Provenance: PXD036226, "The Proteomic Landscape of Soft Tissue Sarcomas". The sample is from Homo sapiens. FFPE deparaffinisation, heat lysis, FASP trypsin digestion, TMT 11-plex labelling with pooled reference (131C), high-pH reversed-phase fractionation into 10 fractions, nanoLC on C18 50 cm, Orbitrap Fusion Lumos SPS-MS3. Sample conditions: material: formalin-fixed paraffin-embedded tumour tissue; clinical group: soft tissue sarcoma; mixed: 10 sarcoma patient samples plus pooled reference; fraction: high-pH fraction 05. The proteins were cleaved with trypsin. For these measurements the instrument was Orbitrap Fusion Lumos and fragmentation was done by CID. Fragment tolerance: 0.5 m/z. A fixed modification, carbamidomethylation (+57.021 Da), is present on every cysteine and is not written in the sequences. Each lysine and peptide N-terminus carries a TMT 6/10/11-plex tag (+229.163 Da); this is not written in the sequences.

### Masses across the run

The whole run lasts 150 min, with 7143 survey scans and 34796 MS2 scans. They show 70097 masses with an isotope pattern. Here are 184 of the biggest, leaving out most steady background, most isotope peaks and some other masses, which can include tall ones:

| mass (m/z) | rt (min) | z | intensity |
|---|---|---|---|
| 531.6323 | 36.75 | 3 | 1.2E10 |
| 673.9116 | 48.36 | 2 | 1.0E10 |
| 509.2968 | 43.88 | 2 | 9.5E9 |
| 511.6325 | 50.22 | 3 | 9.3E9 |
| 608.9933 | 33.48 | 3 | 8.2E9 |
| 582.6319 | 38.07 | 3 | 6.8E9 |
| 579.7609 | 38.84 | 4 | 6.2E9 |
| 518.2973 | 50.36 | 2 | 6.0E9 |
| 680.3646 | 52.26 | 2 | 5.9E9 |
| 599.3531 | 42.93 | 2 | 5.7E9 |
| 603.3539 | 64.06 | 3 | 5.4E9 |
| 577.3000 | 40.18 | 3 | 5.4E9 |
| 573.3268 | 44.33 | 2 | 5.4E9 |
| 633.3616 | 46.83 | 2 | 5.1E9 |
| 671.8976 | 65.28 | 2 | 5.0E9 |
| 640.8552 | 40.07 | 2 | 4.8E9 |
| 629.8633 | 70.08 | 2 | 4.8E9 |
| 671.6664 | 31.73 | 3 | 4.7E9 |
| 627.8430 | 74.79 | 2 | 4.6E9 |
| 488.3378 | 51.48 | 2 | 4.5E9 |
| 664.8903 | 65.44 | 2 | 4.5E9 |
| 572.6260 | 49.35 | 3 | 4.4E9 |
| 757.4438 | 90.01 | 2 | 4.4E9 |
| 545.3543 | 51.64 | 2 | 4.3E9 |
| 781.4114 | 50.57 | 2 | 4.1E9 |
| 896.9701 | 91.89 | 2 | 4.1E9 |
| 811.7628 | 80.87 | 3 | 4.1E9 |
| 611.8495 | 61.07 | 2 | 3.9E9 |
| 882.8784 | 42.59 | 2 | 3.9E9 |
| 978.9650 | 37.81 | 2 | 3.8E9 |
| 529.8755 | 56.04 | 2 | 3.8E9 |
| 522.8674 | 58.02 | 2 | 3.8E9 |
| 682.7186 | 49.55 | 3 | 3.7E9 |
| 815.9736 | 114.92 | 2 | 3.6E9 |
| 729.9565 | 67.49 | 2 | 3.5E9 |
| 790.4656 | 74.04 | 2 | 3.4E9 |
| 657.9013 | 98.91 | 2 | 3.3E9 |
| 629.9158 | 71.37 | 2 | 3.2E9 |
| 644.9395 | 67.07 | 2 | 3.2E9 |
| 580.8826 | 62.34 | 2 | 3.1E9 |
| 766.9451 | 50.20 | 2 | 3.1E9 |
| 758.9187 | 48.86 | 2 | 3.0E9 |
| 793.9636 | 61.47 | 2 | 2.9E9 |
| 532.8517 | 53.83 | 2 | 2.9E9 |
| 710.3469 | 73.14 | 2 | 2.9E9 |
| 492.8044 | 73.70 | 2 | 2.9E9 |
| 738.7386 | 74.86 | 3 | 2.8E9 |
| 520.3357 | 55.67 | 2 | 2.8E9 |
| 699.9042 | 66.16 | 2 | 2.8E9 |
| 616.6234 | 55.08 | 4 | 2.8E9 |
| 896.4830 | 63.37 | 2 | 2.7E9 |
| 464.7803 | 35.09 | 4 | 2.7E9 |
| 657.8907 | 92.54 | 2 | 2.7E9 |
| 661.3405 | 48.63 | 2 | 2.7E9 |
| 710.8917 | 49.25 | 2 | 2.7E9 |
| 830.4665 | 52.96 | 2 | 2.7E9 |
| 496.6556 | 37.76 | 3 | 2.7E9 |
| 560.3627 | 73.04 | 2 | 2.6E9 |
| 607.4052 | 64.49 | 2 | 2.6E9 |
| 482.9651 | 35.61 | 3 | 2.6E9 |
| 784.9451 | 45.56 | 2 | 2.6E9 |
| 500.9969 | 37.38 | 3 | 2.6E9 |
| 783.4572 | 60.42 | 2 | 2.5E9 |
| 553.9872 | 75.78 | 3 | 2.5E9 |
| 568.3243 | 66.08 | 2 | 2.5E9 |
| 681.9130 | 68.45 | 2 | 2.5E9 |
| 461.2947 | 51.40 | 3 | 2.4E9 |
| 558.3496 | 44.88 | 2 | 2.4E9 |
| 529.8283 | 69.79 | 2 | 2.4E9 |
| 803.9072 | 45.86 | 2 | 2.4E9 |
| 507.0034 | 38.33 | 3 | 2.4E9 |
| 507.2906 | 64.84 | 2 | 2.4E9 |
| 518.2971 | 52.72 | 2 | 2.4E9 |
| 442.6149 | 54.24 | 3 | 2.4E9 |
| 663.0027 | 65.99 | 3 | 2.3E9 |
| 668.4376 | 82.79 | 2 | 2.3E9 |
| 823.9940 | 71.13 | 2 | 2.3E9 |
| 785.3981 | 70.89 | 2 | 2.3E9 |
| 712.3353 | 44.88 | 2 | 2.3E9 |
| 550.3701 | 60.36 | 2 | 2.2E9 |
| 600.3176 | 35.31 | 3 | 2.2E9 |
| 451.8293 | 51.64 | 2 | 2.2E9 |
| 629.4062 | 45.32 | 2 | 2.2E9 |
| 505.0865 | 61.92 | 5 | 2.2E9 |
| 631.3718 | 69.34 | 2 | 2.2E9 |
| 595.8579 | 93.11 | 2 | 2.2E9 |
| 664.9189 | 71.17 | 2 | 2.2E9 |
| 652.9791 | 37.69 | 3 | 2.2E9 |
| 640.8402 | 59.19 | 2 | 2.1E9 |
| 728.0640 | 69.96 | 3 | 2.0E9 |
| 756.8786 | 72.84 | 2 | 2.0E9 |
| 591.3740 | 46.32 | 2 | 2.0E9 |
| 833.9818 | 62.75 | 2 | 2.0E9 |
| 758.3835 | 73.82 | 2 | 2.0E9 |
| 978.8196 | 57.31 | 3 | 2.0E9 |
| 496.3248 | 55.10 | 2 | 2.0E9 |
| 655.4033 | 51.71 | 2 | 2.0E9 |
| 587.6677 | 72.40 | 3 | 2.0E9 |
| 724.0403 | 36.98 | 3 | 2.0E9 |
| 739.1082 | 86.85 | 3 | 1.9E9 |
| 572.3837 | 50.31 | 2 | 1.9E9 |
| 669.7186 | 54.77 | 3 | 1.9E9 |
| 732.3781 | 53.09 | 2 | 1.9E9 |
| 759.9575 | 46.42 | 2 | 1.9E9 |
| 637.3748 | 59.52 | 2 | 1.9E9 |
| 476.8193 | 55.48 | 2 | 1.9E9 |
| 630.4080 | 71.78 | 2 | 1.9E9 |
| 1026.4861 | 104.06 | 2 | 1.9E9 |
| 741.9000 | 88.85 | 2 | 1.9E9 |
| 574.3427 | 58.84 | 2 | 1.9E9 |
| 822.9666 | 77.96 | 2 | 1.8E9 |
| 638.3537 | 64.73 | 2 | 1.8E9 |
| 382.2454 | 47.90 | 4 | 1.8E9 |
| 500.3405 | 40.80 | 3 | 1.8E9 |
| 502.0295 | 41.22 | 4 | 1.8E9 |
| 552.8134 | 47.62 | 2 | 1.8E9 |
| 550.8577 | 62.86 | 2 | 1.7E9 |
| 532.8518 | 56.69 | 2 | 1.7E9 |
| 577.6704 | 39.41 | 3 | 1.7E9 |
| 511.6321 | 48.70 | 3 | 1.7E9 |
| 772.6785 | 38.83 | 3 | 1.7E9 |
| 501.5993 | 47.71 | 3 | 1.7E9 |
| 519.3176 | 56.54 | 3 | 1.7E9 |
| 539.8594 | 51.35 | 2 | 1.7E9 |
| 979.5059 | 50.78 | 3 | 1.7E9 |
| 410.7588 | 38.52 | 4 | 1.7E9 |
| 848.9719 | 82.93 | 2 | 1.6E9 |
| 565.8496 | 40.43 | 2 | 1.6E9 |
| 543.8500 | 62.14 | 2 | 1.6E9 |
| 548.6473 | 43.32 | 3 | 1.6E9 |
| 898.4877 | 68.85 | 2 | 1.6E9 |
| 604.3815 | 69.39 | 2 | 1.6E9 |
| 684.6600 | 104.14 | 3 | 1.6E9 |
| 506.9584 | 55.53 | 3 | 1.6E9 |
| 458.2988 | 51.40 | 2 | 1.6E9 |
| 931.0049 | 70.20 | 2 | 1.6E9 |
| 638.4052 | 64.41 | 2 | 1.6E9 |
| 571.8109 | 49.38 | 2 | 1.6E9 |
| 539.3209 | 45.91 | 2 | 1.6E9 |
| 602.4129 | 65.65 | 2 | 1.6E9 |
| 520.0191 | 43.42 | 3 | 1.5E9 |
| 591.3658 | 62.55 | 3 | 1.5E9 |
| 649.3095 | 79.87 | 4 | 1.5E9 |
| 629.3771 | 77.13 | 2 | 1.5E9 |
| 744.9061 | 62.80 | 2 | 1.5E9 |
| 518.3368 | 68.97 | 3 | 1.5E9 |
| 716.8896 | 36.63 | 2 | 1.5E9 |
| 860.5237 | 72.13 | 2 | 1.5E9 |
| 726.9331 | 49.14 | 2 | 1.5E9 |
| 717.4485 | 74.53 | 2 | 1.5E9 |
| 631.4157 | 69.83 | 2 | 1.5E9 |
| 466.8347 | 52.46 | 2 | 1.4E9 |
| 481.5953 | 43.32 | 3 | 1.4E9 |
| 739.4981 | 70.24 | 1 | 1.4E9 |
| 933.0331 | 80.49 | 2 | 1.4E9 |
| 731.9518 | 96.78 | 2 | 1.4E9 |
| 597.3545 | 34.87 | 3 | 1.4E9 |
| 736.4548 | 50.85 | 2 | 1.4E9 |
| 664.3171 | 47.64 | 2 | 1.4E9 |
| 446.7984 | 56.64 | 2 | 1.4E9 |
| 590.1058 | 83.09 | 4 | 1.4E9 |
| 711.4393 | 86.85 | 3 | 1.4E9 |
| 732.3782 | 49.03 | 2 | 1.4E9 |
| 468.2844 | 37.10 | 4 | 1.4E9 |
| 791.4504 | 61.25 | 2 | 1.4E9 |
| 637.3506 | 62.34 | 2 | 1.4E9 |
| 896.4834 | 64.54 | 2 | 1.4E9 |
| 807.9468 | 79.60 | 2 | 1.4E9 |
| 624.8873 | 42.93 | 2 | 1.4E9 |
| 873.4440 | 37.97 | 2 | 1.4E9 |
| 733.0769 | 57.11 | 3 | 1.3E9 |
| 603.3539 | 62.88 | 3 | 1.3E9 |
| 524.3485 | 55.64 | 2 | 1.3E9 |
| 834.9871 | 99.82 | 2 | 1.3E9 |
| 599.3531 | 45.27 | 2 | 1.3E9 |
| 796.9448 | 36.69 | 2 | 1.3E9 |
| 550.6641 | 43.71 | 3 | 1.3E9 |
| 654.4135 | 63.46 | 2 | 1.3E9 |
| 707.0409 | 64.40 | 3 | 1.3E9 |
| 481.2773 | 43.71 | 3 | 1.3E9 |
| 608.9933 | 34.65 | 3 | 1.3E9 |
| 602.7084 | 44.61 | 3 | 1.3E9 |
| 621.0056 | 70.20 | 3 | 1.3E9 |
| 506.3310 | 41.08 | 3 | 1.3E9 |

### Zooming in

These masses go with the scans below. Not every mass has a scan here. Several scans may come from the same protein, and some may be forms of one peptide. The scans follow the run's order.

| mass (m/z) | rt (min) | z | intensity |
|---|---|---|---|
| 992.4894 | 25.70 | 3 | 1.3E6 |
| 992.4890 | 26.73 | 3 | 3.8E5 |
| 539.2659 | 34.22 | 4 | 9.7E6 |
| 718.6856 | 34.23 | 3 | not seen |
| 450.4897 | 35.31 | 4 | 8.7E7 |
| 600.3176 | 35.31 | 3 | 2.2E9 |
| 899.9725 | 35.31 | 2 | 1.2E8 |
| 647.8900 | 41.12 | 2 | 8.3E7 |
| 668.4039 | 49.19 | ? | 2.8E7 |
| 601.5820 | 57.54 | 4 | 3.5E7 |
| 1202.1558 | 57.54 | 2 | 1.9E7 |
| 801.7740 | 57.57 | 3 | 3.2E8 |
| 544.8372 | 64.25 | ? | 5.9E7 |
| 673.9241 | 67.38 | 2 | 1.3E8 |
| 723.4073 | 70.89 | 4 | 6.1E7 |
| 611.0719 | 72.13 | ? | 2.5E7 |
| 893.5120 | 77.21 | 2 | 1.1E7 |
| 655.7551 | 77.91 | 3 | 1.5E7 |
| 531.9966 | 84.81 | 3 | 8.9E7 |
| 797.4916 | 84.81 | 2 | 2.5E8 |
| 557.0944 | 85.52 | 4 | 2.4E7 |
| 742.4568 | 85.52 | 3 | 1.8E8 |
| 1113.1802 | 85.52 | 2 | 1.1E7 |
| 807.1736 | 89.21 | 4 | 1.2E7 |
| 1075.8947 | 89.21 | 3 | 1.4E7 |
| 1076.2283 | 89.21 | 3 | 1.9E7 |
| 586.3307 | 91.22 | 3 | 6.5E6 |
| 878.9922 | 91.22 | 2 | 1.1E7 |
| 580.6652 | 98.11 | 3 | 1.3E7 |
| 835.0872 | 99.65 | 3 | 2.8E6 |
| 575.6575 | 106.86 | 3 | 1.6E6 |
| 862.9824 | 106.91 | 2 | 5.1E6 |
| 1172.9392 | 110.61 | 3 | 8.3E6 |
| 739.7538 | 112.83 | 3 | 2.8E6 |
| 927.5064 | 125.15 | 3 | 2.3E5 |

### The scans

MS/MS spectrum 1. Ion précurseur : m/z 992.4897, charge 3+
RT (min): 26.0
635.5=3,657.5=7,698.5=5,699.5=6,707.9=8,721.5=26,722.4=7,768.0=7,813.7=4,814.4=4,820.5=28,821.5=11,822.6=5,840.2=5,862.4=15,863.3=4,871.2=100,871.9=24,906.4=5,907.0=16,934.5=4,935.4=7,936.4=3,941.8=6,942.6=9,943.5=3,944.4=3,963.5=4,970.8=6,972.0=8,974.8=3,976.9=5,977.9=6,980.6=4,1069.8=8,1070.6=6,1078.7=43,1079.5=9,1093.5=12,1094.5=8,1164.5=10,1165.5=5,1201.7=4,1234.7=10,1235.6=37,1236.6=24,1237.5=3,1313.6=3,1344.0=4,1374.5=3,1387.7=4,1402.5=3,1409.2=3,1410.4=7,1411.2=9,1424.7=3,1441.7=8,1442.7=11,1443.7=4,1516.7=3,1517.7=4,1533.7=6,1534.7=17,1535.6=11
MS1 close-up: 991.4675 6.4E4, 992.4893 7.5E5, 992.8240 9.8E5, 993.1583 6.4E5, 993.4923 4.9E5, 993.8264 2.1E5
Labelled peaks:
| m/z | ion |
|---|---|
| 657.5 | b10++ |
| 698.5 | b4-NH3 |
| 721.5 | b11++ |
| 768.0 | y16++ |
| 813.7 | b13++ |
| 820.5 | y8 |
| 821.5 | y8 isotope |
| 871.2 | b14++ |
| 906.4 | b15++ |
| 935.4 | y9 |
| 936.4 | y9 isotope |
| 980.6 | b7-NH3 |
| 1078.7 | b19++ |
| 1093.5 | y11 |
| 1094.5 | y11 isotope |
| 1164.5 | y12 |
| 1165.5 | y12 isotope |
| 1235.6 | y13 |
| 1236.6 | y13 isotope |
| 1313.6 | b10 |
| 1424.7 | b11-NH3 |
| 1441.7 | b11 |
| 1516.7 | y16-H2O |
| 1517.7 | y16-NH3 |
| 1534.7 | y16 |
| 1535.6 | y16 isotope |
Ranking: {"SQNRPQGQSTQPSN[Deamidated]AAGTN[Deamidated]TTSASTPR": "90%"}
Protein: Ubiquilin-2 (UBQLN2, Q9UHD9)

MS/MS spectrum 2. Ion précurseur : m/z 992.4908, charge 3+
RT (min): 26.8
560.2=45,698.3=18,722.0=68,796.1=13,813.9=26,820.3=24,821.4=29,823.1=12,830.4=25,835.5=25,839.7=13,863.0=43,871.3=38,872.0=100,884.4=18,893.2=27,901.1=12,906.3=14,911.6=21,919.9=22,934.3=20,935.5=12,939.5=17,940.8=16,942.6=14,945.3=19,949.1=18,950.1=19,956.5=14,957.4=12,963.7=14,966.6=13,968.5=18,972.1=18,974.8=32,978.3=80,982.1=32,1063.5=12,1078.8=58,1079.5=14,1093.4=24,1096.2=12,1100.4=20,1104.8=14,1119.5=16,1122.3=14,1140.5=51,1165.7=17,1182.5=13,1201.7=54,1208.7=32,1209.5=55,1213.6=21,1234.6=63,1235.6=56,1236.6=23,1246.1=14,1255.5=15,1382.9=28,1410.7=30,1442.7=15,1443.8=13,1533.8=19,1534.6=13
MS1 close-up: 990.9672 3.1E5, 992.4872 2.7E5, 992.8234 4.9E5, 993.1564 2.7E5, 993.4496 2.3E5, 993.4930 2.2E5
Labelled peaks:
| m/z | ion |
|---|---|
| 698.3 | b4-NH3 |
| 722.0 | b11++ |
| 813.9 | b13++ |
| 820.3 | y8 |
| 871.3 | b14++ |
| 906.3 | b15++ |
| 1078.8 | b19++ |
| 1093.4 | y11 |
| 1209.5 | y24++ |
| 1213.6 | b9 |
| 1442.7 | b11 |
| 1443.8 | b11 isotope |
| 1533.8 | y16 |
| 1534.6 | y16 isotope |
Ranking: {"SQNRPQGQ[Deamidated]STQPSNAAGTN[Deamidated]TTSASTPR": "10%", "SQN[Deamidated]RPQGQSTQPSNAAGTN[Deamidated]TTSASTPR": "10%", "SQNRPQ[Deamidated]GQSTQPSNAAGTN[Deamidated]TTSASTPR": "10%", "SQNRPQGQSTQ[Deamidated]PSNAAGTN[Deamidated]TTSASTPR": "5%", "something unlisted": "65%"}
Same sequence; the site is what is uncertain.
Protein: Ubiquilin-2 (UBQLN2, Q9UHD9), if the peptide is right

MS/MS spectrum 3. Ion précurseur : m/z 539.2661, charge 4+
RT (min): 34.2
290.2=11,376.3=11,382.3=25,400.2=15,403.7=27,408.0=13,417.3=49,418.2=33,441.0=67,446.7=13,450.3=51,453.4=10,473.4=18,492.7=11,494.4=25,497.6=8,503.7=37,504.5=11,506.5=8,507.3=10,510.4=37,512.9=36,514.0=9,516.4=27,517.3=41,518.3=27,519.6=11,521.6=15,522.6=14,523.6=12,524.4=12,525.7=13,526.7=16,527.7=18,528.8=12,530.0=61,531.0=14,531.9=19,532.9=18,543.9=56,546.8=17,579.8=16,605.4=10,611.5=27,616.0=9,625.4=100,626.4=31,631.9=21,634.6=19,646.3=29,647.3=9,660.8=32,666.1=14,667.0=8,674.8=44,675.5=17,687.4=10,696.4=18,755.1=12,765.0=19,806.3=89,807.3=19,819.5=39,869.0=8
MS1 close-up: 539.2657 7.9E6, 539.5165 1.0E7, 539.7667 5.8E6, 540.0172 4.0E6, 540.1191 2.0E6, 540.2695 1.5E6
Labelled peaks:
| m/z | ion |
|---|---|
| 290.2 | y2 |
| 382.3 | b2-H2O or b5++ |
| 400.2 | b2 |
| 417.3 | b9+++ |
| 418.2 | y3 |
| 446.7 | b6++ |
| 450.3 | b10+++ |
| 453.4 | y7++ |
| 503.7 | b11+++ |
| 510.4 | y12+++ |
| 517.3 | y4 |
| 543.9 | b8++ |
| 625.4 | b9++ |
| 631.9 | y10++ |
| 646.3 | y5 |
| 647.3 | y5 isotope |
| 660.8 | b15+++ |
| 674.8 | b10++ |
| 696.4 | y11++ |
| 755.1 | b11++ |
| 765.0 | y12++ |
| 806.3 | y6 |
| 807.3 | y6 isotope |
| 819.5 | b12++ |
| 869.0 | b13++ or y14-H2O++ |
Ranking: {"VAPEHEGHYVCEVQDR": "99%"}
Protein: Vascular endothelial growth factor receptor 3 (FLT4, P35916)

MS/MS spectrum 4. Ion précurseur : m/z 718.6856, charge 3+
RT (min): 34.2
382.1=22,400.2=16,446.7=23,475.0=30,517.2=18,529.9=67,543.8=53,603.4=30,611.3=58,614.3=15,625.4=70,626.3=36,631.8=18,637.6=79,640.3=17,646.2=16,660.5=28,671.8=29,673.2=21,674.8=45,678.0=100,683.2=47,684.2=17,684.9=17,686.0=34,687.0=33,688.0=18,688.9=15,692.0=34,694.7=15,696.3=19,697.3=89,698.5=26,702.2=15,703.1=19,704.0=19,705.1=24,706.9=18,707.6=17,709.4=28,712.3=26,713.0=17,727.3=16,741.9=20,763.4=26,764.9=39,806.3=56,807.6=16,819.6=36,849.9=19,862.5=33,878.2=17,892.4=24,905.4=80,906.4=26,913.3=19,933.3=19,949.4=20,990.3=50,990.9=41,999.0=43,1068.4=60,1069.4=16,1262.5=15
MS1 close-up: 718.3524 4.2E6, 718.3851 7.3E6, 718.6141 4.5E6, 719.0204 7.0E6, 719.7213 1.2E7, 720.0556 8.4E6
The same neutral mass as scan 3, at another charge and at about the same time. The peaks in common include scan 3's b10++, b12++, y4, y5, y6, y10++, y11++ and y12++.
Labelled peaks:
| m/z | ion |
|---|---|
| 382.1 | b5++ or b2-H2O |
| 400.2 | b2 |
| 446.7 | b6++ |
| 517.2 | y4 |
| 543.8 | b8++ |
| 603.4 | y9++ |
| 625.4 | b9++ |
| 631.8 | y10++ |
| 646.2 | y5 |
| 674.8 | b10++ |
| 696.3 | y11++ |
| 713.0 | precursor-H2O+++ |
| 763.4 | b5 |
| 764.9 | y12++ |
| 806.3 | y6 |
| 819.6 | b12++ |
| 878.2 | y14++ |
| 892.4 | b6 |
| 905.4 | y7 |
| 906.4 | y7 isotope |
| 913.3 | y15++ |
| 933.3 | b14++ |
| 949.4 | b7 |
| 990.3 | b15++ |
| 1068.4 | y8 |
| 1069.4 | y8 isotope |
| 1262.5 | y10 |
Ranking: {"VAPEHEGHYVCEVQDR": "99%"}
Protein: Vascular endothelial growth factor receptor 3 (FLT4, P35916)

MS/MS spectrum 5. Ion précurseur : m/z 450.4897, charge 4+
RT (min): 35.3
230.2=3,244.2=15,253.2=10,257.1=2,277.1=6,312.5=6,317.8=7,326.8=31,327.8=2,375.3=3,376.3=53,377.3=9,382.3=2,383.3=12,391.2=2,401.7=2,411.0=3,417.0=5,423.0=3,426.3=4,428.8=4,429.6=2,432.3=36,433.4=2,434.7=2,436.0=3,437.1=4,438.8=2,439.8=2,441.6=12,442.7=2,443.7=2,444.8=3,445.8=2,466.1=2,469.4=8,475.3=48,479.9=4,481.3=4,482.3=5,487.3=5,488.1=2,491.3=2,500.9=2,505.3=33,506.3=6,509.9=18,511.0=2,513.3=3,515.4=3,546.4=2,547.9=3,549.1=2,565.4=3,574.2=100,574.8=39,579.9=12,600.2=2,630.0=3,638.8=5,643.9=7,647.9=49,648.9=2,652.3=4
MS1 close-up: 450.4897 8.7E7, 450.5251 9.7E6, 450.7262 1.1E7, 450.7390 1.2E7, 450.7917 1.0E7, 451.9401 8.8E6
Labelled peaks:
| m/z | ion |
|---|---|
| 253.2 | y2++ |
| 326.8 | y3++ |
| 376.3 | y1 |
| 377.3 | y1 isotope |
| 505.3 | y2 |
| 506.3 | y2 isotope |
| 509.9 | b7++ |
| 574.2 | b8++ |
| 647.9 | b9++ |
| 652.3 | y3 |
Ranking: {"RGETESEEFEK": "90%"}
Protein: Caldesmon (CALD1, Q05682)

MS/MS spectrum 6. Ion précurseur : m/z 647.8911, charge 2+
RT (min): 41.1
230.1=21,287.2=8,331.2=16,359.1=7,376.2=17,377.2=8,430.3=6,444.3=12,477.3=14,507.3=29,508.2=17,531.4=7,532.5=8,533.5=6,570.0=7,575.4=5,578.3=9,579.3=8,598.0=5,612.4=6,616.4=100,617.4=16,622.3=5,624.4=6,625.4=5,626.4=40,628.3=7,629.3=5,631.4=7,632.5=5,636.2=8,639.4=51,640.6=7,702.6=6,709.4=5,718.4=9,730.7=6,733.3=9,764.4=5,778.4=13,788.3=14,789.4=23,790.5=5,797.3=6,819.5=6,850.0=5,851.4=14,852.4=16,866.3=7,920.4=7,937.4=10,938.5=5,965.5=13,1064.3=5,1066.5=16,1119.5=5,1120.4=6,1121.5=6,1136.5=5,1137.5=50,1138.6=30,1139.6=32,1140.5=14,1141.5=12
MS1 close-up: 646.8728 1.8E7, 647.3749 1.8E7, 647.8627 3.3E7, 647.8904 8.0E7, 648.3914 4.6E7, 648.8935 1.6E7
Labelled peaks:
| m/z | ion |
|---|---|
| 331.2 | b1 |
| 376.2 | y1 |
| 444.3 | b2 |
| 477.3 | y2 |
| 531.4 | b3 |
| 578.3 | y3 |
| 628.3 | b4-H2O |
| 631.4 | y4-H2O |
| 764.4 | y5 |
| 851.4 | y6 |
Ranking: {"TLSDATTK": "85%", "something unlisted": "15%"}
Protein: CYFIP-related Rac1 interactor B (CYRIB, Q9NUQ9)

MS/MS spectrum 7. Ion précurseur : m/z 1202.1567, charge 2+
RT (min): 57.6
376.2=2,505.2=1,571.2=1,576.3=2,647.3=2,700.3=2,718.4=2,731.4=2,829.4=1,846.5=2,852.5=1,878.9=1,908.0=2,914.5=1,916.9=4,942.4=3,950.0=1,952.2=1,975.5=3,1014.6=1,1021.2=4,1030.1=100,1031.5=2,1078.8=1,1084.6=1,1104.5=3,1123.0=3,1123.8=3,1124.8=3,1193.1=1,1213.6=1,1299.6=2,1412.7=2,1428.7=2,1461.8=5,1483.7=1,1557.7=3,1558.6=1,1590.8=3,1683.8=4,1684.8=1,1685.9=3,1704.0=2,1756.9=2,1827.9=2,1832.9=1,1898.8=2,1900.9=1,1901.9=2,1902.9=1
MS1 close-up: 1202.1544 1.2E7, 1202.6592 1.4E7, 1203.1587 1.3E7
Labelled peaks:
| m/z | ion |
|---|---|
| 376.2 | y1 |
| 576.3 | y3 |
| 700.3 | b4 |
| 718.4 | y5 |
| 846.5 | y6 |
| 908.0 | y12-H2O++ |
| 916.9 | y12++ |
| 942.4 | b6 |
| 975.5 | y7 |
| 1021.2 | y14-H2O++ |
| 1030.1 | y14++ |
| 1104.5 | y8 |
| 1428.7 | b8 |
| 1461.8 | y9 |
| 1557.7 | b9 |
| 1558.6 | b9 isotope |
| 1590.8 | y10 |
| 1685.9 | b10 |
| 1756.9 | b11 |
| 1827.9 | b12 |
| 1898.8 | b13 |
Ranking: {"DPEEIEKEEQAAAEK": "99%"}
Protein: Small ribosomal subunit protein uS2 (RPSA, P08865) (or a close relative)

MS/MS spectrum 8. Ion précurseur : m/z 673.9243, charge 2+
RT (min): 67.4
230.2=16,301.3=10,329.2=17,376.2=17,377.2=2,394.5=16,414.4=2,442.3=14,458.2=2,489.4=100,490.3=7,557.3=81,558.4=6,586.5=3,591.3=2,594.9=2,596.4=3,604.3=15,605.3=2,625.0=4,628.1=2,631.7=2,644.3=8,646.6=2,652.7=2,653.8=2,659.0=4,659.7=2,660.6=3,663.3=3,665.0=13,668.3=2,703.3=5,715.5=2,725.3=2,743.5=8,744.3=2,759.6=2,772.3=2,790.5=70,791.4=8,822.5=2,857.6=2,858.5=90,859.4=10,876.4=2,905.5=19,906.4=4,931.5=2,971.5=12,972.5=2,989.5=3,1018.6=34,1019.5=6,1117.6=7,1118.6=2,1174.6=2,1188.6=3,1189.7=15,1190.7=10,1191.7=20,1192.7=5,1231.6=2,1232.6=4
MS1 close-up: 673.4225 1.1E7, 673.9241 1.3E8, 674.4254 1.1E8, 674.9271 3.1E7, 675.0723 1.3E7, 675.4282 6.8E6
Labelled peaks:
| m/z | ion |
|---|---|
| 301.3 | a1 |
| 329.2 | b1 |
| 376.2 | y1 |
| 377.2 | y1 isotope |
| 442.3 | b2 |
| 489.4 | y2 |
| 490.3 | y2 isotope |
| 557.3 | b3 |
| 558.4 | b3 isotope |
| 604.3 | y3 |
| 605.3 | y3 isotope |
| 644.3 | b4 |
| 665.0 | precursor-H2O++ |
| 703.3 | y4 |
| 725.3 | b5-H2O |
| 743.5 | b5 |
| 744.3 | b5 isotope |
| 790.5 | y5 |
| 791.4 | y5 isotope |
| 858.5 | b6 |
| 859.4 | b6 isotope |
| 905.5 | y6 |
| 906.4 | y6 isotope |
| 971.5 | b7 |
| 972.5 | b7 isotope |
| 1018.6 | y7 |
| 1019.5 | y7 isotope |
Ranking: {"VIN[Deamidated]SVDIK": "99%"}
Protein: WD repeat-containing protein 1 (WDR1, O75083)

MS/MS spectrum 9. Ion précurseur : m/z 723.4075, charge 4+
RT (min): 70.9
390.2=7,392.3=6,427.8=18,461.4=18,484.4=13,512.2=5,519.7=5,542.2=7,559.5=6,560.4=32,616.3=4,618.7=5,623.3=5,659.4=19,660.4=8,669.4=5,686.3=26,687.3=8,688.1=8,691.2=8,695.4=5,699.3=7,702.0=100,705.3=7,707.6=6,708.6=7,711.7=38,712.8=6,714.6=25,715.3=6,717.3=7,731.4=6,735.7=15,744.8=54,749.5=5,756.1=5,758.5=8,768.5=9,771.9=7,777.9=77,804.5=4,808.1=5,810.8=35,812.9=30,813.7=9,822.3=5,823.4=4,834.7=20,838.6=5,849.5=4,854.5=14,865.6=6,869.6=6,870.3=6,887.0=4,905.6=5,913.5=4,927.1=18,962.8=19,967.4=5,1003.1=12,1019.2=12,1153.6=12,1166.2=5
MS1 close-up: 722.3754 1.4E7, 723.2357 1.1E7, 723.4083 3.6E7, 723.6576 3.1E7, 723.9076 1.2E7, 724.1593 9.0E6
Labelled peaks: nothing assigned
Ranking: unknown

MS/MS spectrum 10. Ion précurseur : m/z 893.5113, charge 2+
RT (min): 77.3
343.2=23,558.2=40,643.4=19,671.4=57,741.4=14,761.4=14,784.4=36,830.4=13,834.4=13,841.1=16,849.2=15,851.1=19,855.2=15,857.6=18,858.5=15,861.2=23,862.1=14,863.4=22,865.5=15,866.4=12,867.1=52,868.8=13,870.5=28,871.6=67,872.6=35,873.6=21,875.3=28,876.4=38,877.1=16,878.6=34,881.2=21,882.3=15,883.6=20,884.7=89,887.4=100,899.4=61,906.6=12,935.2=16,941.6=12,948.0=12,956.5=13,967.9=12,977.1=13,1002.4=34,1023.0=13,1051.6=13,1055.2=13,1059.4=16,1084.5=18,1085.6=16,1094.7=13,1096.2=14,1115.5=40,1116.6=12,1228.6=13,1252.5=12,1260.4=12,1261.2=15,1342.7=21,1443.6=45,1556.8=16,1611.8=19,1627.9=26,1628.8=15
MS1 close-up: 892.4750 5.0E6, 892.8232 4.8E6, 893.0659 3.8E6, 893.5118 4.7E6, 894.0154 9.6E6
Labelled peaks:
| m/z | ion |
|---|---|
| 343.2 | b1 |
| 558.2 | b3 |
| 643.4 | a4 |
| 671.4 | b4 |
| 784.4 | b5 |
| 830.4 | y8 |
| 884.7 | precursor-H2O++ |
| 887.4 | y9 |
| 899.4 | b6 |
| 956.5 | b7 |
| 1002.4 | y10 |
| 1084.5 | b9 |
| 1115.5 | y11 |
| 1116.6 | y11 isotope |
| 1228.6 | y12 |
| 1342.7 | y13 |
| 1443.6 | y14 |
| 1611.8 | b14 |
Ranking: {"LTNILDGGAQNTALR": "99%"}
Protein: Peroxisomal acyl-coenzyme A oxidase 2 (ACOX2, Q99424)

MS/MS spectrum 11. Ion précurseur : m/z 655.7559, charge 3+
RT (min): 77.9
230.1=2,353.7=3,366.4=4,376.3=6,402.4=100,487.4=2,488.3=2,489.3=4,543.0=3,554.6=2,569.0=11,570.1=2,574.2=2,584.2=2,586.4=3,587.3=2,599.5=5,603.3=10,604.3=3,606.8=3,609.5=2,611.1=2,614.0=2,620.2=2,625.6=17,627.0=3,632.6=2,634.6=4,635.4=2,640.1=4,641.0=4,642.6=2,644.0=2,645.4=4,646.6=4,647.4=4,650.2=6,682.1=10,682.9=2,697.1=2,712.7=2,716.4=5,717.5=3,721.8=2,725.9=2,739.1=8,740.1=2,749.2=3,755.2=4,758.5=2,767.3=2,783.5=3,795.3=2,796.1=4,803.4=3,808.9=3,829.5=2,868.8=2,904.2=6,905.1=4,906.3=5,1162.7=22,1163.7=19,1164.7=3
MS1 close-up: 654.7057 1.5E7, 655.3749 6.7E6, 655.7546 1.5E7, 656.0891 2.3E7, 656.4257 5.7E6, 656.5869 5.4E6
Labelled peaks: nothing assigned
Ranking: no reliable match

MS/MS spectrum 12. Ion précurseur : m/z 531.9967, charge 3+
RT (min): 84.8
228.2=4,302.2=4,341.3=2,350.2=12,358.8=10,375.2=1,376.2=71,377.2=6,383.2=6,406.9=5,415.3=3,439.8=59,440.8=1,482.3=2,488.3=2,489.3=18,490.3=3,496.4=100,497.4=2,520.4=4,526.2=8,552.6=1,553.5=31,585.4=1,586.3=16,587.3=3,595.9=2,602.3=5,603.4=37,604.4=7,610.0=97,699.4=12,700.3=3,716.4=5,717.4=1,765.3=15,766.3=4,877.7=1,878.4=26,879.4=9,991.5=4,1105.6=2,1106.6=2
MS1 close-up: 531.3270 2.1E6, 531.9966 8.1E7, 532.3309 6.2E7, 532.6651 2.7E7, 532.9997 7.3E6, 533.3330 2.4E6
Labelled peaks:
| m/z | ion |
|---|---|
| 302.2 | y3++ |
| 358.8 | y4++ |
| 376.2 | y1 |
| 377.2 | y1 isotope |
| 383.2 | b5++ |
| 415.3 | y5++ |
| 439.8 | b6++ |
| 489.3 | y2 |
| 490.3 | y2 isotope |
| 496.4 | b7++ |
| 526.2 | precursor-H2O+++ |
| 553.5 | y7++ or b8++ |
| 586.3 | y3-NH3 |
| 587.3 | y3-NH3 isotope |
| 602.3 | b4 |
| 603.4 | y3 |
| 604.4 | y3 isotope |
| 610.0 | b9++ |
| 699.4 | y4-NH3 |
| 700.3 | y4-NH3 isotope |
| 716.4 | y4 |
| 717.4 | y4 isotope |
| 765.3 | b5 |
| 766.3 | b5 isotope |
| 878.4 | b6 |
| 879.4 | b6 isotope |
| 991.5 | b7 |
Ranking: {"SDGIYIINLK": "99%"}
Protein: Small ribosomal subunit protein uS2 (RPSA, P08865) (or a close relative)

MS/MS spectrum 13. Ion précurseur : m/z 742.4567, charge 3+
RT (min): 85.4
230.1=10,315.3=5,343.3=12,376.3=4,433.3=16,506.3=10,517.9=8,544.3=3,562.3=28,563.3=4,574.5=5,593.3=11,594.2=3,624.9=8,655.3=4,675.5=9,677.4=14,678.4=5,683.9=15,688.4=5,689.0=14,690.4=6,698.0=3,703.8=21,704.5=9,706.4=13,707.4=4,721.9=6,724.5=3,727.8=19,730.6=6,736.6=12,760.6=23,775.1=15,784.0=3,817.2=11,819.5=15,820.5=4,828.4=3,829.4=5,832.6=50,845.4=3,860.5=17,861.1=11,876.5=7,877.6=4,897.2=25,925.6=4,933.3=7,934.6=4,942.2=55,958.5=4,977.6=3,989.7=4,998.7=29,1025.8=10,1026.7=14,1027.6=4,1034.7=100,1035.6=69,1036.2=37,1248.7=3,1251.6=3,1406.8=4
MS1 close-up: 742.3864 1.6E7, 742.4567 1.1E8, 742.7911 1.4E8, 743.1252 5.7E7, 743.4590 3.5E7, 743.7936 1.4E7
Labelled peaks:
| m/z | ion |
|---|---|
| 315.3 | a1 |
| 343.3 | b1 |
| 376.3 | y1 |
| 433.3 | y2 |
| 506.3 | b2 |
| 517.9 | y5++ |
| 544.3 | y3-H2O |
| 562.3 | y3 |
| 563.3 | y3 isotope |
| 574.5 | y6++ |
| 593.3 | b3 |
| 594.2 | b3 isotope |
| 624.9 | y7++ |
| 675.5 | y8++ |
| 677.4 | y4 |
| 678.4 | y4 isotope |
| 688.4 | b4-H2O |
| 703.8 | y9++ |
| 706.4 | b4 |
| 707.4 | b4 isotope |
| 736.6 | precursor-H2O+++ |
| 760.6 | y10++ |
| 775.1 | b10++ |
| 817.2 | y11++ |
| 819.5 | b5 |
| 820.5 | b5 isotope |
| 832.6 | b11++ |
| 860.5 | y12++ |
| 876.5 | b6 |
| 877.6 | b6 isotope |
| 897.2 | b12++ |
| 925.6 | b13++ |
| 942.2 | y13++ |
| 977.6 | b7 |
| 1034.7 | y5 |
| 1035.6 | y5 isotope |
| 1248.7 | y7 |
| 1406.8 | y9 |
Ranking: {"LYSILGTTLKDEGK": "99%"}
Protein: WD repeat-containing protein 1 (WDR1, O75083)

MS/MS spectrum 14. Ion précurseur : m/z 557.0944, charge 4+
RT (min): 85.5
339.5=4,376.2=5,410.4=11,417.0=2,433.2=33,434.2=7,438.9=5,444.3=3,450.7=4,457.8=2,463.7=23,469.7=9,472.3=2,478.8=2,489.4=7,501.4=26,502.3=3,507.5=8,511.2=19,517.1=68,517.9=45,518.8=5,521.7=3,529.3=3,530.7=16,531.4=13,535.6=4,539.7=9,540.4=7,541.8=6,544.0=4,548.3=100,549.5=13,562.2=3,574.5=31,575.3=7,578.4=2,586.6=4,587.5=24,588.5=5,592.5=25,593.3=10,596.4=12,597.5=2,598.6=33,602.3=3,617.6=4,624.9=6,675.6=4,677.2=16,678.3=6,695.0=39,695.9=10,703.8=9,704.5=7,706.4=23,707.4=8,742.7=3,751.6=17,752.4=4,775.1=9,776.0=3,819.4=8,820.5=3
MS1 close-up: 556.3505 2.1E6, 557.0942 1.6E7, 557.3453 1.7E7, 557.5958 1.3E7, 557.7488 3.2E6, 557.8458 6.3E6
The same neutral mass as scan 13, in a different charge state and at about the same time. The peaks in common include scan 13's b4, b5, b10++, y1, y2, y3, y4 and y9++.
Labelled peaks:
| m/z | ion |
|---|---|
| 376.2 | y1 |
| 433.2 | y2 |
| 434.2 | y2 isotope |
| 469.7 | y9+++ |
| 507.5 | y10+++ |
| 530.7 | b8-H2O++ |
| 539.7 | b8++ |
| 562.2 | y3 |
| 574.5 | y6++ or y12+++ |
| 587.5 | b9-H2O++ |
| 593.3 | b3 |
| 596.4 | b9++ |
| 677.2 | y4 |
| 678.3 | y4 isotope |
| 703.8 | y9++ |
| 706.4 | b4 |
| 707.4 | b4 isotope |
| 775.1 | b10++ |
| 819.4 | b5 |
| 820.5 | b5 isotope |
Ranking: {"LYSILGTTLKDEGK": "99%"}
Protein: WD repeat-containing protein 1 (WDR1, O75083)

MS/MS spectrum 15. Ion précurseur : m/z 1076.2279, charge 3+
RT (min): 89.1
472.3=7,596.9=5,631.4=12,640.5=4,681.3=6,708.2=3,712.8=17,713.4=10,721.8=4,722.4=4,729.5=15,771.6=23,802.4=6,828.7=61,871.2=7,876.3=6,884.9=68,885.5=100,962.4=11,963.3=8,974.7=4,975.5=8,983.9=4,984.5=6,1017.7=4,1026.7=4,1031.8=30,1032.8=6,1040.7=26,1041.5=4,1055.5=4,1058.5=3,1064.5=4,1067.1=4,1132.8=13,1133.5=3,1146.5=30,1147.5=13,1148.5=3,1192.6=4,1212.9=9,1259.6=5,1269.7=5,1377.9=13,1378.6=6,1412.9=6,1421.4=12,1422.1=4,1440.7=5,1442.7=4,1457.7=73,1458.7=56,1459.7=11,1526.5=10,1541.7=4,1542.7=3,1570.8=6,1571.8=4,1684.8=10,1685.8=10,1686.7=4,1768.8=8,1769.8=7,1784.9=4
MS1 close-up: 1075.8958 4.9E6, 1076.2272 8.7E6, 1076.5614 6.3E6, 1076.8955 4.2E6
Labelled peaks:
| m/z | ion |
|---|---|
| 472.3 | y4 |
| 596.9 | b9++ |
| 631.4 | b10-H2O++ |
| 640.5 | b10++ |
| 681.3 | b4 |
| 712.8 | b11-H2O++ |
| 721.8 | b11++ |
| 729.5 | y13++ |
| 771.6 | b12++ |
| 802.4 | y7 |
| 828.7 | b13++ |
| 884.9 | b14++ |
| 962.4 | y8 |
| 963.3 | y8 isotope |
| 983.9 | b16++ |
| 1017.7 | y18++ |
| 1031.8 | b17-H2O++ |
| 1040.7 | b17++ |
| 1058.5 | y9-NH3 |
| 1067.1 | b18-H2O++ |
| 1132.8 | b19++ |
| 1146.5 | y10 |
| 1147.5 | y10 isotope |
| 1192.6 | b9 |
| 1212.9 | b20++ |
| 1259.6 | y11 |
| 1269.7 | b21++ |
| 1377.9 | b23++ |
| 1421.4 | b24++ |
| 1442.7 | b11 |
| 1457.7 | y13 |
| 1458.7 | y13 isotope |
| 1526.5 | b26++ |
| 1541.7 | b12 |
| 1542.7 | b12 isotope |
| 1570.8 | y14 |
| 1571.8 | y14 isotope |
| 1684.8 | y15 |
| 1685.8 | y15 isotope |
| 1768.8 | b14 |
| 1769.8 | b14 isotope |
Ranking: {"ADHQPLTEASYVNLPTIALCNTDSPLR via the M+1 peak": "90%"}
Protein: Small ribosomal subunit protein uS2 (RPSA, P08865) (or a close relative)

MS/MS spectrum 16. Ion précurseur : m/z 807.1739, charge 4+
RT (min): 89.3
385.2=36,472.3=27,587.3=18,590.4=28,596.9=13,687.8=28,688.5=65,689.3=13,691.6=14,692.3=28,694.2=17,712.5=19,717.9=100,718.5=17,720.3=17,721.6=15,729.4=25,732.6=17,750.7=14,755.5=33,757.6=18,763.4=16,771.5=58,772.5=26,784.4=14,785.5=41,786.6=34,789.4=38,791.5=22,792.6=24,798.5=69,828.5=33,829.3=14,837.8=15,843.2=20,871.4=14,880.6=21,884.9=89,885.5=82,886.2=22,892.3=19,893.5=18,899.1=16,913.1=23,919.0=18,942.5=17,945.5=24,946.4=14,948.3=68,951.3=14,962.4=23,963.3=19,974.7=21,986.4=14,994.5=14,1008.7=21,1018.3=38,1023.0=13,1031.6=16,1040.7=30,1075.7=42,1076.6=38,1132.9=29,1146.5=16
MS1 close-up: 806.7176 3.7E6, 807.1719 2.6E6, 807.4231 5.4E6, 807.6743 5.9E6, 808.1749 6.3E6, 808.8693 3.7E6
Labelled peaks:
| m/z | ion |
|---|---|
| 385.2 | y3 |
| 472.3 | y4 |
| 587.3 | y5 |
| 596.9 | b9++ |
| 688.5 | y6 |
| 729.4 | y13++ |
| 771.5 | b12++ |
| 784.4 | y7-H2O |
| 828.5 | b13++ |
| 843.2 | y15++ |
| 884.9 | b14++ |
| 945.5 | y8-NH3 |
| 946.4 | y8-NH3 isotope |
| 962.4 | y8 |
| 1040.7 | b17++ |
| 1075.7 | y9 |
| 1132.9 | b19++ |
| 1146.5 | y10 |
Ranking: {"ADHQPLTEASYVNLPTIALCNTDSPLR": "90%"}
Protein: Small ribosomal subunit protein uS2 (RPSA, P08865) (or a close relative)

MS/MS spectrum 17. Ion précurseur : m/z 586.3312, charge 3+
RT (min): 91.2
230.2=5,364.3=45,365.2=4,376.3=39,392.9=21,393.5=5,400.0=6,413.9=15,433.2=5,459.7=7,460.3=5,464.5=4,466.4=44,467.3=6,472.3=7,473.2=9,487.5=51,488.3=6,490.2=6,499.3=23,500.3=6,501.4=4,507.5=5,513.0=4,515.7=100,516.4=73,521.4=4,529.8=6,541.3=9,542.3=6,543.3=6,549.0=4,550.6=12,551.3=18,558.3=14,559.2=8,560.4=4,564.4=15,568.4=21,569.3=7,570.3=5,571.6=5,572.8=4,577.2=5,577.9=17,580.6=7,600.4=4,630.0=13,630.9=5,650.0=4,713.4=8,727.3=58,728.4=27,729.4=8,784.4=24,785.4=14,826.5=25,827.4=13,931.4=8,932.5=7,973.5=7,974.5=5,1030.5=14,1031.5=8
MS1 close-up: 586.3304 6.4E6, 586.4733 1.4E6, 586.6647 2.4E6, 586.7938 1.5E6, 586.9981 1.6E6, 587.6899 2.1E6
Labelled peaks:
| m/z | ion |
|---|---|
| 364.3 | y6++ |
| 392.9 | y7++ |
| 413.9 | b6++ |
| 466.4 | y8++ |
| 472.3 | b2 |
| 487.5 | b7++ |
| 499.3 | y4 |
| 500.3 | y4 isotope |
| 515.7 | b8++ |
| 541.3 | b3-H2O |
| 551.3 | y10++ |
| 564.4 | b9++ |
| 630.0 | b10++ |
| 713.4 | b5 |
| 727.3 | y6 |
| 728.4 | y6 isotope |
| 784.4 | y7 |
| 785.4 | y7 isotope |
| 826.5 | b6 |
| 827.4 | b6 isotope |
| 931.4 | y8 |
| 973.5 | b7 |
| 974.5 | b7 isotope |
| 1030.5 | b8 |
| 1031.5 | b8 isotope |
Ranking: {"ELSPGIFGPMPNLR": "99%"}
Protein: Leucine-rich repeat-containing protein 15 (LRRC15, Q8TF66)

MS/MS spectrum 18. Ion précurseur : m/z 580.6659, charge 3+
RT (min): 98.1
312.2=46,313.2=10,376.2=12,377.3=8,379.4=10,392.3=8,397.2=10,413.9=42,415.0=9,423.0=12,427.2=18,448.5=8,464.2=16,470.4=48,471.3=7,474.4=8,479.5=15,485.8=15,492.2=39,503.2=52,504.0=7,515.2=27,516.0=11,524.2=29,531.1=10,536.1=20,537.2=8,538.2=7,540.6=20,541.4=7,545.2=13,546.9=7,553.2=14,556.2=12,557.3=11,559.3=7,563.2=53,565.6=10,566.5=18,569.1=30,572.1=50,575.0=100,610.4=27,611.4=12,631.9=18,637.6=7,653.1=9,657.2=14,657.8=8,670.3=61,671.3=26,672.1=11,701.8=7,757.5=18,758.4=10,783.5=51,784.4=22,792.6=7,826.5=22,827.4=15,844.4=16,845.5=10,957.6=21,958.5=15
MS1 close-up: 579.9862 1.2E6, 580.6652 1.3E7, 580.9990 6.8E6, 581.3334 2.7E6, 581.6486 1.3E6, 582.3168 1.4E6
Labelled peaks:
| m/z | ion |
|---|---|
| 312.2 | y2 |
| 392.3 | y6++ |
| 413.9 | b6-H2O++ |
| 423.0 | b6++ |
| 427.2 | y3 |
| 470.4 | b7-H2O++ |
| 479.5 | b7++ |
| 492.2 | y8++ |
| 536.1 | b8++ |
| 556.2 | y4 |
| 575.0 | precursor-H2O+++ |
| 610.4 | b4 |
| 611.4 | b4 isotope |
| 657.8 | b10++ |
| 670.3 | y5 |
| 671.3 | y5 isotope |
| 757.5 | b5 |
| 758.4 | b5 isotope |
| 783.5 | b12++ or y6 |
| 826.5 | b6-H2O |
| 827.4 | b6-H2O isotope |
| 844.4 | b6 |
| 845.5 | b6 isotope |
| 957.6 | b7 |
| 958.5 | b7 isotope |
Ranking: {"LGPLFSLLNEN[Deamidated]HR": "95%"}
Protein: 26S proteasome non-ATPase regulatory subunit 5 (PSMD5, Q16401)

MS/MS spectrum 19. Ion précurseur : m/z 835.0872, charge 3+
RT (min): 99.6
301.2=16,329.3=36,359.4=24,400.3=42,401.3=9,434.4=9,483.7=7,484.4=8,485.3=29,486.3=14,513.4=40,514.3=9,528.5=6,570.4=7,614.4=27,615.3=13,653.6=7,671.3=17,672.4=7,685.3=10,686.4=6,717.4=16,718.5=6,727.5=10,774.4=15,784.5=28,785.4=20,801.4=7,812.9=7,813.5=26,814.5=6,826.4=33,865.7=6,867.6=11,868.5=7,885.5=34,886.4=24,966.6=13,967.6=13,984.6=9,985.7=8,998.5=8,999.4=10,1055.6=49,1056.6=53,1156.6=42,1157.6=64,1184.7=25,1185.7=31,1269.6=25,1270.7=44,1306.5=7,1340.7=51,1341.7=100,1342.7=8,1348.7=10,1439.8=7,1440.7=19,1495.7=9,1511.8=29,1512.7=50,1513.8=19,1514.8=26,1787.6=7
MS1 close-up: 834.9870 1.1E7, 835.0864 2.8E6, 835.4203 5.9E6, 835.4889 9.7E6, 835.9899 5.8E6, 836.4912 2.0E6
Labelled peaks: nothing assigned
Ranking: unidentified

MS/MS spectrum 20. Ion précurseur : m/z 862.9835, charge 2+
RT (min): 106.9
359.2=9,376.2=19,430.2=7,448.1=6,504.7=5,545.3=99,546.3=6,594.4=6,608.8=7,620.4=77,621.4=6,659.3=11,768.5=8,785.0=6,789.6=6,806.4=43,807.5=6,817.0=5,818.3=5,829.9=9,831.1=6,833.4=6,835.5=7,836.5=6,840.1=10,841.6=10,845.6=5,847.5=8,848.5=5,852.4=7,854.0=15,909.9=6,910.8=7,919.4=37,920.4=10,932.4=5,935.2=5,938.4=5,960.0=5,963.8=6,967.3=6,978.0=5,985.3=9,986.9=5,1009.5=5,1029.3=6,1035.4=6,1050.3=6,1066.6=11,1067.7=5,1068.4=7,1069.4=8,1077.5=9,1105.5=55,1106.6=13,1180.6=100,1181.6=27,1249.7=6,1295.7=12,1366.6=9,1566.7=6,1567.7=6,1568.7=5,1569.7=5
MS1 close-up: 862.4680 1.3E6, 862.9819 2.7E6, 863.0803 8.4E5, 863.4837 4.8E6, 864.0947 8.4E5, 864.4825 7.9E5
Labelled peaks:
| m/z | ion |
|---|---|
| 359.2 | y1-NH3 |
| 376.2 | y1 |
| 430.2 | b2 |
| 545.3 | b3 |
| 546.3 | b3 isotope |
| 854.0 | precursor-H2O++ |
| 938.4 | y5 |
| 1180.6 | y7 |
| 1181.6 | y7 isotope |
| 1295.7 | y8 |
Ranking: {"AEDIEQMRFK": "90%"}
Protein: TBC1 domain family member 9B (TBC1D9B, Q66K14)

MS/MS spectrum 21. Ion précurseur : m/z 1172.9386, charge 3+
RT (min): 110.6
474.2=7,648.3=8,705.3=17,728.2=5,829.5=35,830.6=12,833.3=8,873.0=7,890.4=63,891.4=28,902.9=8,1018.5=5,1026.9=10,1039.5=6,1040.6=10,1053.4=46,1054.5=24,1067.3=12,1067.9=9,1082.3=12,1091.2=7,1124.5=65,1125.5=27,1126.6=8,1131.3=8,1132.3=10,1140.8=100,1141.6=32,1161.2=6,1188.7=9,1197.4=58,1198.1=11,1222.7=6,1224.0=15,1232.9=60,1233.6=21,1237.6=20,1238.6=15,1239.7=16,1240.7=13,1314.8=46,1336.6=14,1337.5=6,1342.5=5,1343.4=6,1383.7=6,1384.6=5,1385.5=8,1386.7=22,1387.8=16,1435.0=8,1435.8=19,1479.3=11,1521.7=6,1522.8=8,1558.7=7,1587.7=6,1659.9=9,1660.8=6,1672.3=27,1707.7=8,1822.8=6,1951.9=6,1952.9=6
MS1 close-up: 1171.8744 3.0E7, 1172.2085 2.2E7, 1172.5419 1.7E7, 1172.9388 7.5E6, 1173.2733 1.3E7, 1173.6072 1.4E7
Labelled peaks:
| m/z | ion |
|---|---|
| 474.2 | y4 |
| 648.3 | y6 |
| 705.3 | y7 |
| 829.5 | b6 |
| 830.6 | b6 isotope |
| 833.3 | y8 |
| 890.4 | y9 |
| 891.4 | y9 isotope |
| 902.9 | b15-H2O++ |
| 1026.9 | b17++ |
| 1039.5 | b8 |
| 1053.4 | y10 |
| 1054.5 | y10 isotope |
| 1082.3 | b18-H2O++ |
| 1091.2 | b18++ |
| 1124.5 | y11 |
| 1125.5 | y11 isotope |
| 1140.8 | b19++ |
| 1197.4 | b20++ |
| 1222.7 | b10-NH3 |
| 1224.0 | b21-H2O++ or b21-NH3++ |
| 1232.9 | b21++ |
| 1237.6 | y12 |
| 1238.6 | y12 isotope |
| 1239.7 | y23++ or b10 |
| 1336.6 | y13 |
| 1337.5 | y13 isotope |
| 1435.0 | b25++ |
| 1558.7 | b13 |
| 1659.9 | b14 |
| 1660.8 | b14 isotope |
| 1822.8 | b15 |
| 1951.9 | b16 |
| 1952.9 | b16 isotope |
Ranking: {"ELQAGTPLSLFGDTYETQVIAYGQGSSEGLR": "99%"}
Protein: 3-hydroxyanthranilate 3,4-dioxygenase (HAAO, P46952)

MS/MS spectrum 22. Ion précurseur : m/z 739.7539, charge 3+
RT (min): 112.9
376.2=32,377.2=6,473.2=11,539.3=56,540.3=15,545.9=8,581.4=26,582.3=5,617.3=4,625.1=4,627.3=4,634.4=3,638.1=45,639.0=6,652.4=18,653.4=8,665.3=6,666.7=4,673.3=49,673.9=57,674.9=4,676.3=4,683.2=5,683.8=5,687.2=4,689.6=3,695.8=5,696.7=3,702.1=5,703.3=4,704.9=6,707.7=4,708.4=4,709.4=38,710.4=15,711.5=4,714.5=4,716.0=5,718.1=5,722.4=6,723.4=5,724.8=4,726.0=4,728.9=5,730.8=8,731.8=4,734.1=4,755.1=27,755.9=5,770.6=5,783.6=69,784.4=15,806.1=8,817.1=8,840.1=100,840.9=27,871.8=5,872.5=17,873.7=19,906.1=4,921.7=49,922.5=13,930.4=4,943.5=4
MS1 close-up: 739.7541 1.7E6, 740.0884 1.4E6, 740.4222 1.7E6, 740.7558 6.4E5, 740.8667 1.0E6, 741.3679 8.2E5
Labelled peaks:
| m/z | ion |
|---|---|
| 376.2 | y1 |
| 377.2 | y1 isotope |
| 539.3 | y2 |
| 540.3 | y2 isotope |
| 545.9 | b8++ |
| 581.4 | b9++ |
| 634.4 | y3-H2O |
| 638.1 | b10++ |
| 652.4 | y3 |
| 653.4 | y3 isotope |
| 673.3 | b11++ |
| 709.4 | y4 |
| 710.4 | y4 isotope |
| 755.1 | b12++ |
| 783.6 | b13++ |
| 806.1 | y13-H2O++ |
| 840.1 | b14++ |
| 872.5 | y5 |
| 921.7 | b15++ |
| 943.5 | y6 |
Ranking: {"LMN[Deamidated]ETTAVALAYGIYK": "80%", "something unlisted": "20%"}
Protein: Heat shock 70 kDa protein 4 (HSPA4, P34932) (or a close relative), if the peptide is right

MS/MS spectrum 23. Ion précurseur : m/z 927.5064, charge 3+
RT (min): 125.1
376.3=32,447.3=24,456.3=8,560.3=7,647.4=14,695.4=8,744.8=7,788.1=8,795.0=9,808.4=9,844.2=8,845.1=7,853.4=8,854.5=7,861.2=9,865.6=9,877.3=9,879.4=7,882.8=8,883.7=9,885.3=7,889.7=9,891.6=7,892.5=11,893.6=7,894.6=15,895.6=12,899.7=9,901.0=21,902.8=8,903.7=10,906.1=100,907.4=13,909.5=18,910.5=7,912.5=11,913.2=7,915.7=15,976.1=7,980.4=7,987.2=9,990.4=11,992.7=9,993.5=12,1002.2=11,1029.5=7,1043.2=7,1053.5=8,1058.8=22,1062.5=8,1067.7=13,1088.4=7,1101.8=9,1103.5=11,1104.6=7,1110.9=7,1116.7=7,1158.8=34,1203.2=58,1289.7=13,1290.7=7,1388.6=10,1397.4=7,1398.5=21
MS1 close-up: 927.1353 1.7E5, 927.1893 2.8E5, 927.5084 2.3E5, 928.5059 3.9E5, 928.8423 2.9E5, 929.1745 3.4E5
Labelled peaks:
| m/z | ion |
|---|---|
| 376.3 | y1 |
| 447.3 | y2 |
| 560.3 | y3 |
| 647.4 | y4 |
| 788.1 | b13++ |
| 865.6 | y6 |
| 901.0 | b15++ |
| 980.4 | y7 |
| 990.4 | b7 |
| 1002.2 | b17++ |
| 1058.8 | b18-H2O++ |
| 1067.7 | b18++ |
| 1103.5 | b8 |
| 1104.6 | b8 isotope |
| 1158.8 | b20-H2O++ or y20++ |
| 1203.2 | b21++ |
| 1289.7 | b10 |
| 1290.7 | b10 isotope |
| 1388.6 | b11 |
Ranking: {"YAPTEAQLN[Deamidated]AVDALIDSMSLAK": "70%", "YAPTEAQ[Deamidated]LNAVDALIDSMSLAK": "15%", "something unlisted": "15%"}
Same sequence; the site is what is uncertain.
Protein: X-ray repair cross-complementing protein 5 (XRCC5, P13010)

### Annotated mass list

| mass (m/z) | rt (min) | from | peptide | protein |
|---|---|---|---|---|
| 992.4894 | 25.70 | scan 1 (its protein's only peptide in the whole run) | SQNRPQGQSTQPSN[Deamidated]AAGTN[Deamidated]TTSASTPR | UBQLN2 (rests on one peptide) |
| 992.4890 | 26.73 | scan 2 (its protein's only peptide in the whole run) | SQNRPQGQ[Deamidated]STQPSNAAGTN[Deamidated]TTSASTPR (only a guess) | UBQLN2, if the peptide is right (rests on one peptide) |
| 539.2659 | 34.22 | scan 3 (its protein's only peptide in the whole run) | VAPEHEGHYVCEVQDR | FLT4 (rests on one peptide) |
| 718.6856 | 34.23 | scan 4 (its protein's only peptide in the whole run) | VAPEHEGHYVCEVQDR | FLT4 (rests on one peptide) |
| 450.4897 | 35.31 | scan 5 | RGETESEEFEK | CALD1 |
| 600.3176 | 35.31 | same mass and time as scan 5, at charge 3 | RGETESEEFEK | CALD1 |
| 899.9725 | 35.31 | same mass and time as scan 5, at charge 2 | RGETESEEFEK | CALD1 |
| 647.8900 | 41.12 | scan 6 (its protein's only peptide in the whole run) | TLSDATTK | CYRIB (rests on one peptide) |
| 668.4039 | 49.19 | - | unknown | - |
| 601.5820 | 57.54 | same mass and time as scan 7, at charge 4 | DPEEIEKEEQAAAEK | RPSA (or a close relative) |
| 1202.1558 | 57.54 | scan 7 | DPEEIEKEEQAAAEK | RPSA (or a close relative) |
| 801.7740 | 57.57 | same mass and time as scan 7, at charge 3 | DPEEIEKEEQAAAEK | RPSA (or a close relative) |
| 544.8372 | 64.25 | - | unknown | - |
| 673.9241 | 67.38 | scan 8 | VIN[Deamidated]SVDIK | WDR1 |
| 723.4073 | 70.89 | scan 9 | unknown | - |
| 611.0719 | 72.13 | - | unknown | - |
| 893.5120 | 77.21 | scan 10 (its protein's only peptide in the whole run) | LTNILDGGAQNTALR | ACOX2 (rests on one peptide) |
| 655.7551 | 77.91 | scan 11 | unknown | - |
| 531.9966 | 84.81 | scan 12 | SDGIYIINLK | RPSA (or a close relative) |
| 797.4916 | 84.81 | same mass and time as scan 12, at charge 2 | SDGIYIINLK | RPSA (or a close relative) |
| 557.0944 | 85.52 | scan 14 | LYSILGTTLKDEGK | WDR1 |
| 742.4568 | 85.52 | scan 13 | LYSILGTTLKDEGK | WDR1 |
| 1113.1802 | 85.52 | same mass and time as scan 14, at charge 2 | LYSILGTTLKDEGK | WDR1 |
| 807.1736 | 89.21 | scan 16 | ADHQPLTEASYVNLPTIALCNTDSPLR | RPSA (or a close relative) |
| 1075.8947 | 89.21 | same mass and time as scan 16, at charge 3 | ADHQPLTEASYVNLPTIALCNTDSPLR | RPSA (or a close relative) |
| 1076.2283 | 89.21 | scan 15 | ADHQPLTEASYVNLPTIALCNTDSPLR via the M+1 peak | RPSA (or a close relative) |
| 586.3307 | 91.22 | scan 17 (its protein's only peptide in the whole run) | ELSPGIFGPMPNLR | LRRC15 (rests on one peptide) |
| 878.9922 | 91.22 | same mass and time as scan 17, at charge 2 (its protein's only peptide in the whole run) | ELSPGIFGPMPNLR | LRRC15 (rests on one peptide) |
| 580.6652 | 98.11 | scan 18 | LGPLFSLLNEN[Deamidated]HR | PSMD5 |
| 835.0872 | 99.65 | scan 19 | unknown | - |
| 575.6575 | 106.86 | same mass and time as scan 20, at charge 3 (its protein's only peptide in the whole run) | AEDIEQMRFK | TBC1D9B (rests on one peptide) |
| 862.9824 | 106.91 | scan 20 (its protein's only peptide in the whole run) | AEDIEQMRFK | TBC1D9B (rests on one peptide) |
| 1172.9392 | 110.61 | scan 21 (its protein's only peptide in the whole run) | ELQAGTPLSLFGDTYETQVIAYGQGSSEGLR | HAAO (rests on one peptide) |
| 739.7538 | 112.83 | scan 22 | LMN[Deamidated]ETTAVALAYGIYK (uncertain) | HSPA4 (or a close relative), if the peptide is right |
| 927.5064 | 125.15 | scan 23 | YAPTEAQLN[Deamidated]AVDALIDSMSLAK (site uncertain) | XRCC5 |

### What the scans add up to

- Scans 7, 12, 15 and 16: 3 peptides of Small ribosomal subunit protein uS2 (RPSA, P08865). These scans cover residues 43-52, 129-155 and 206-220 of its 295 residues. Each could also come from a close relative.
- Scans 8, 13 and 14: 2 peptides of WD repeat-containing protein 1 (WDR1, O75083). These scans cover residues 148-155 and 471-484 of its 606 residues.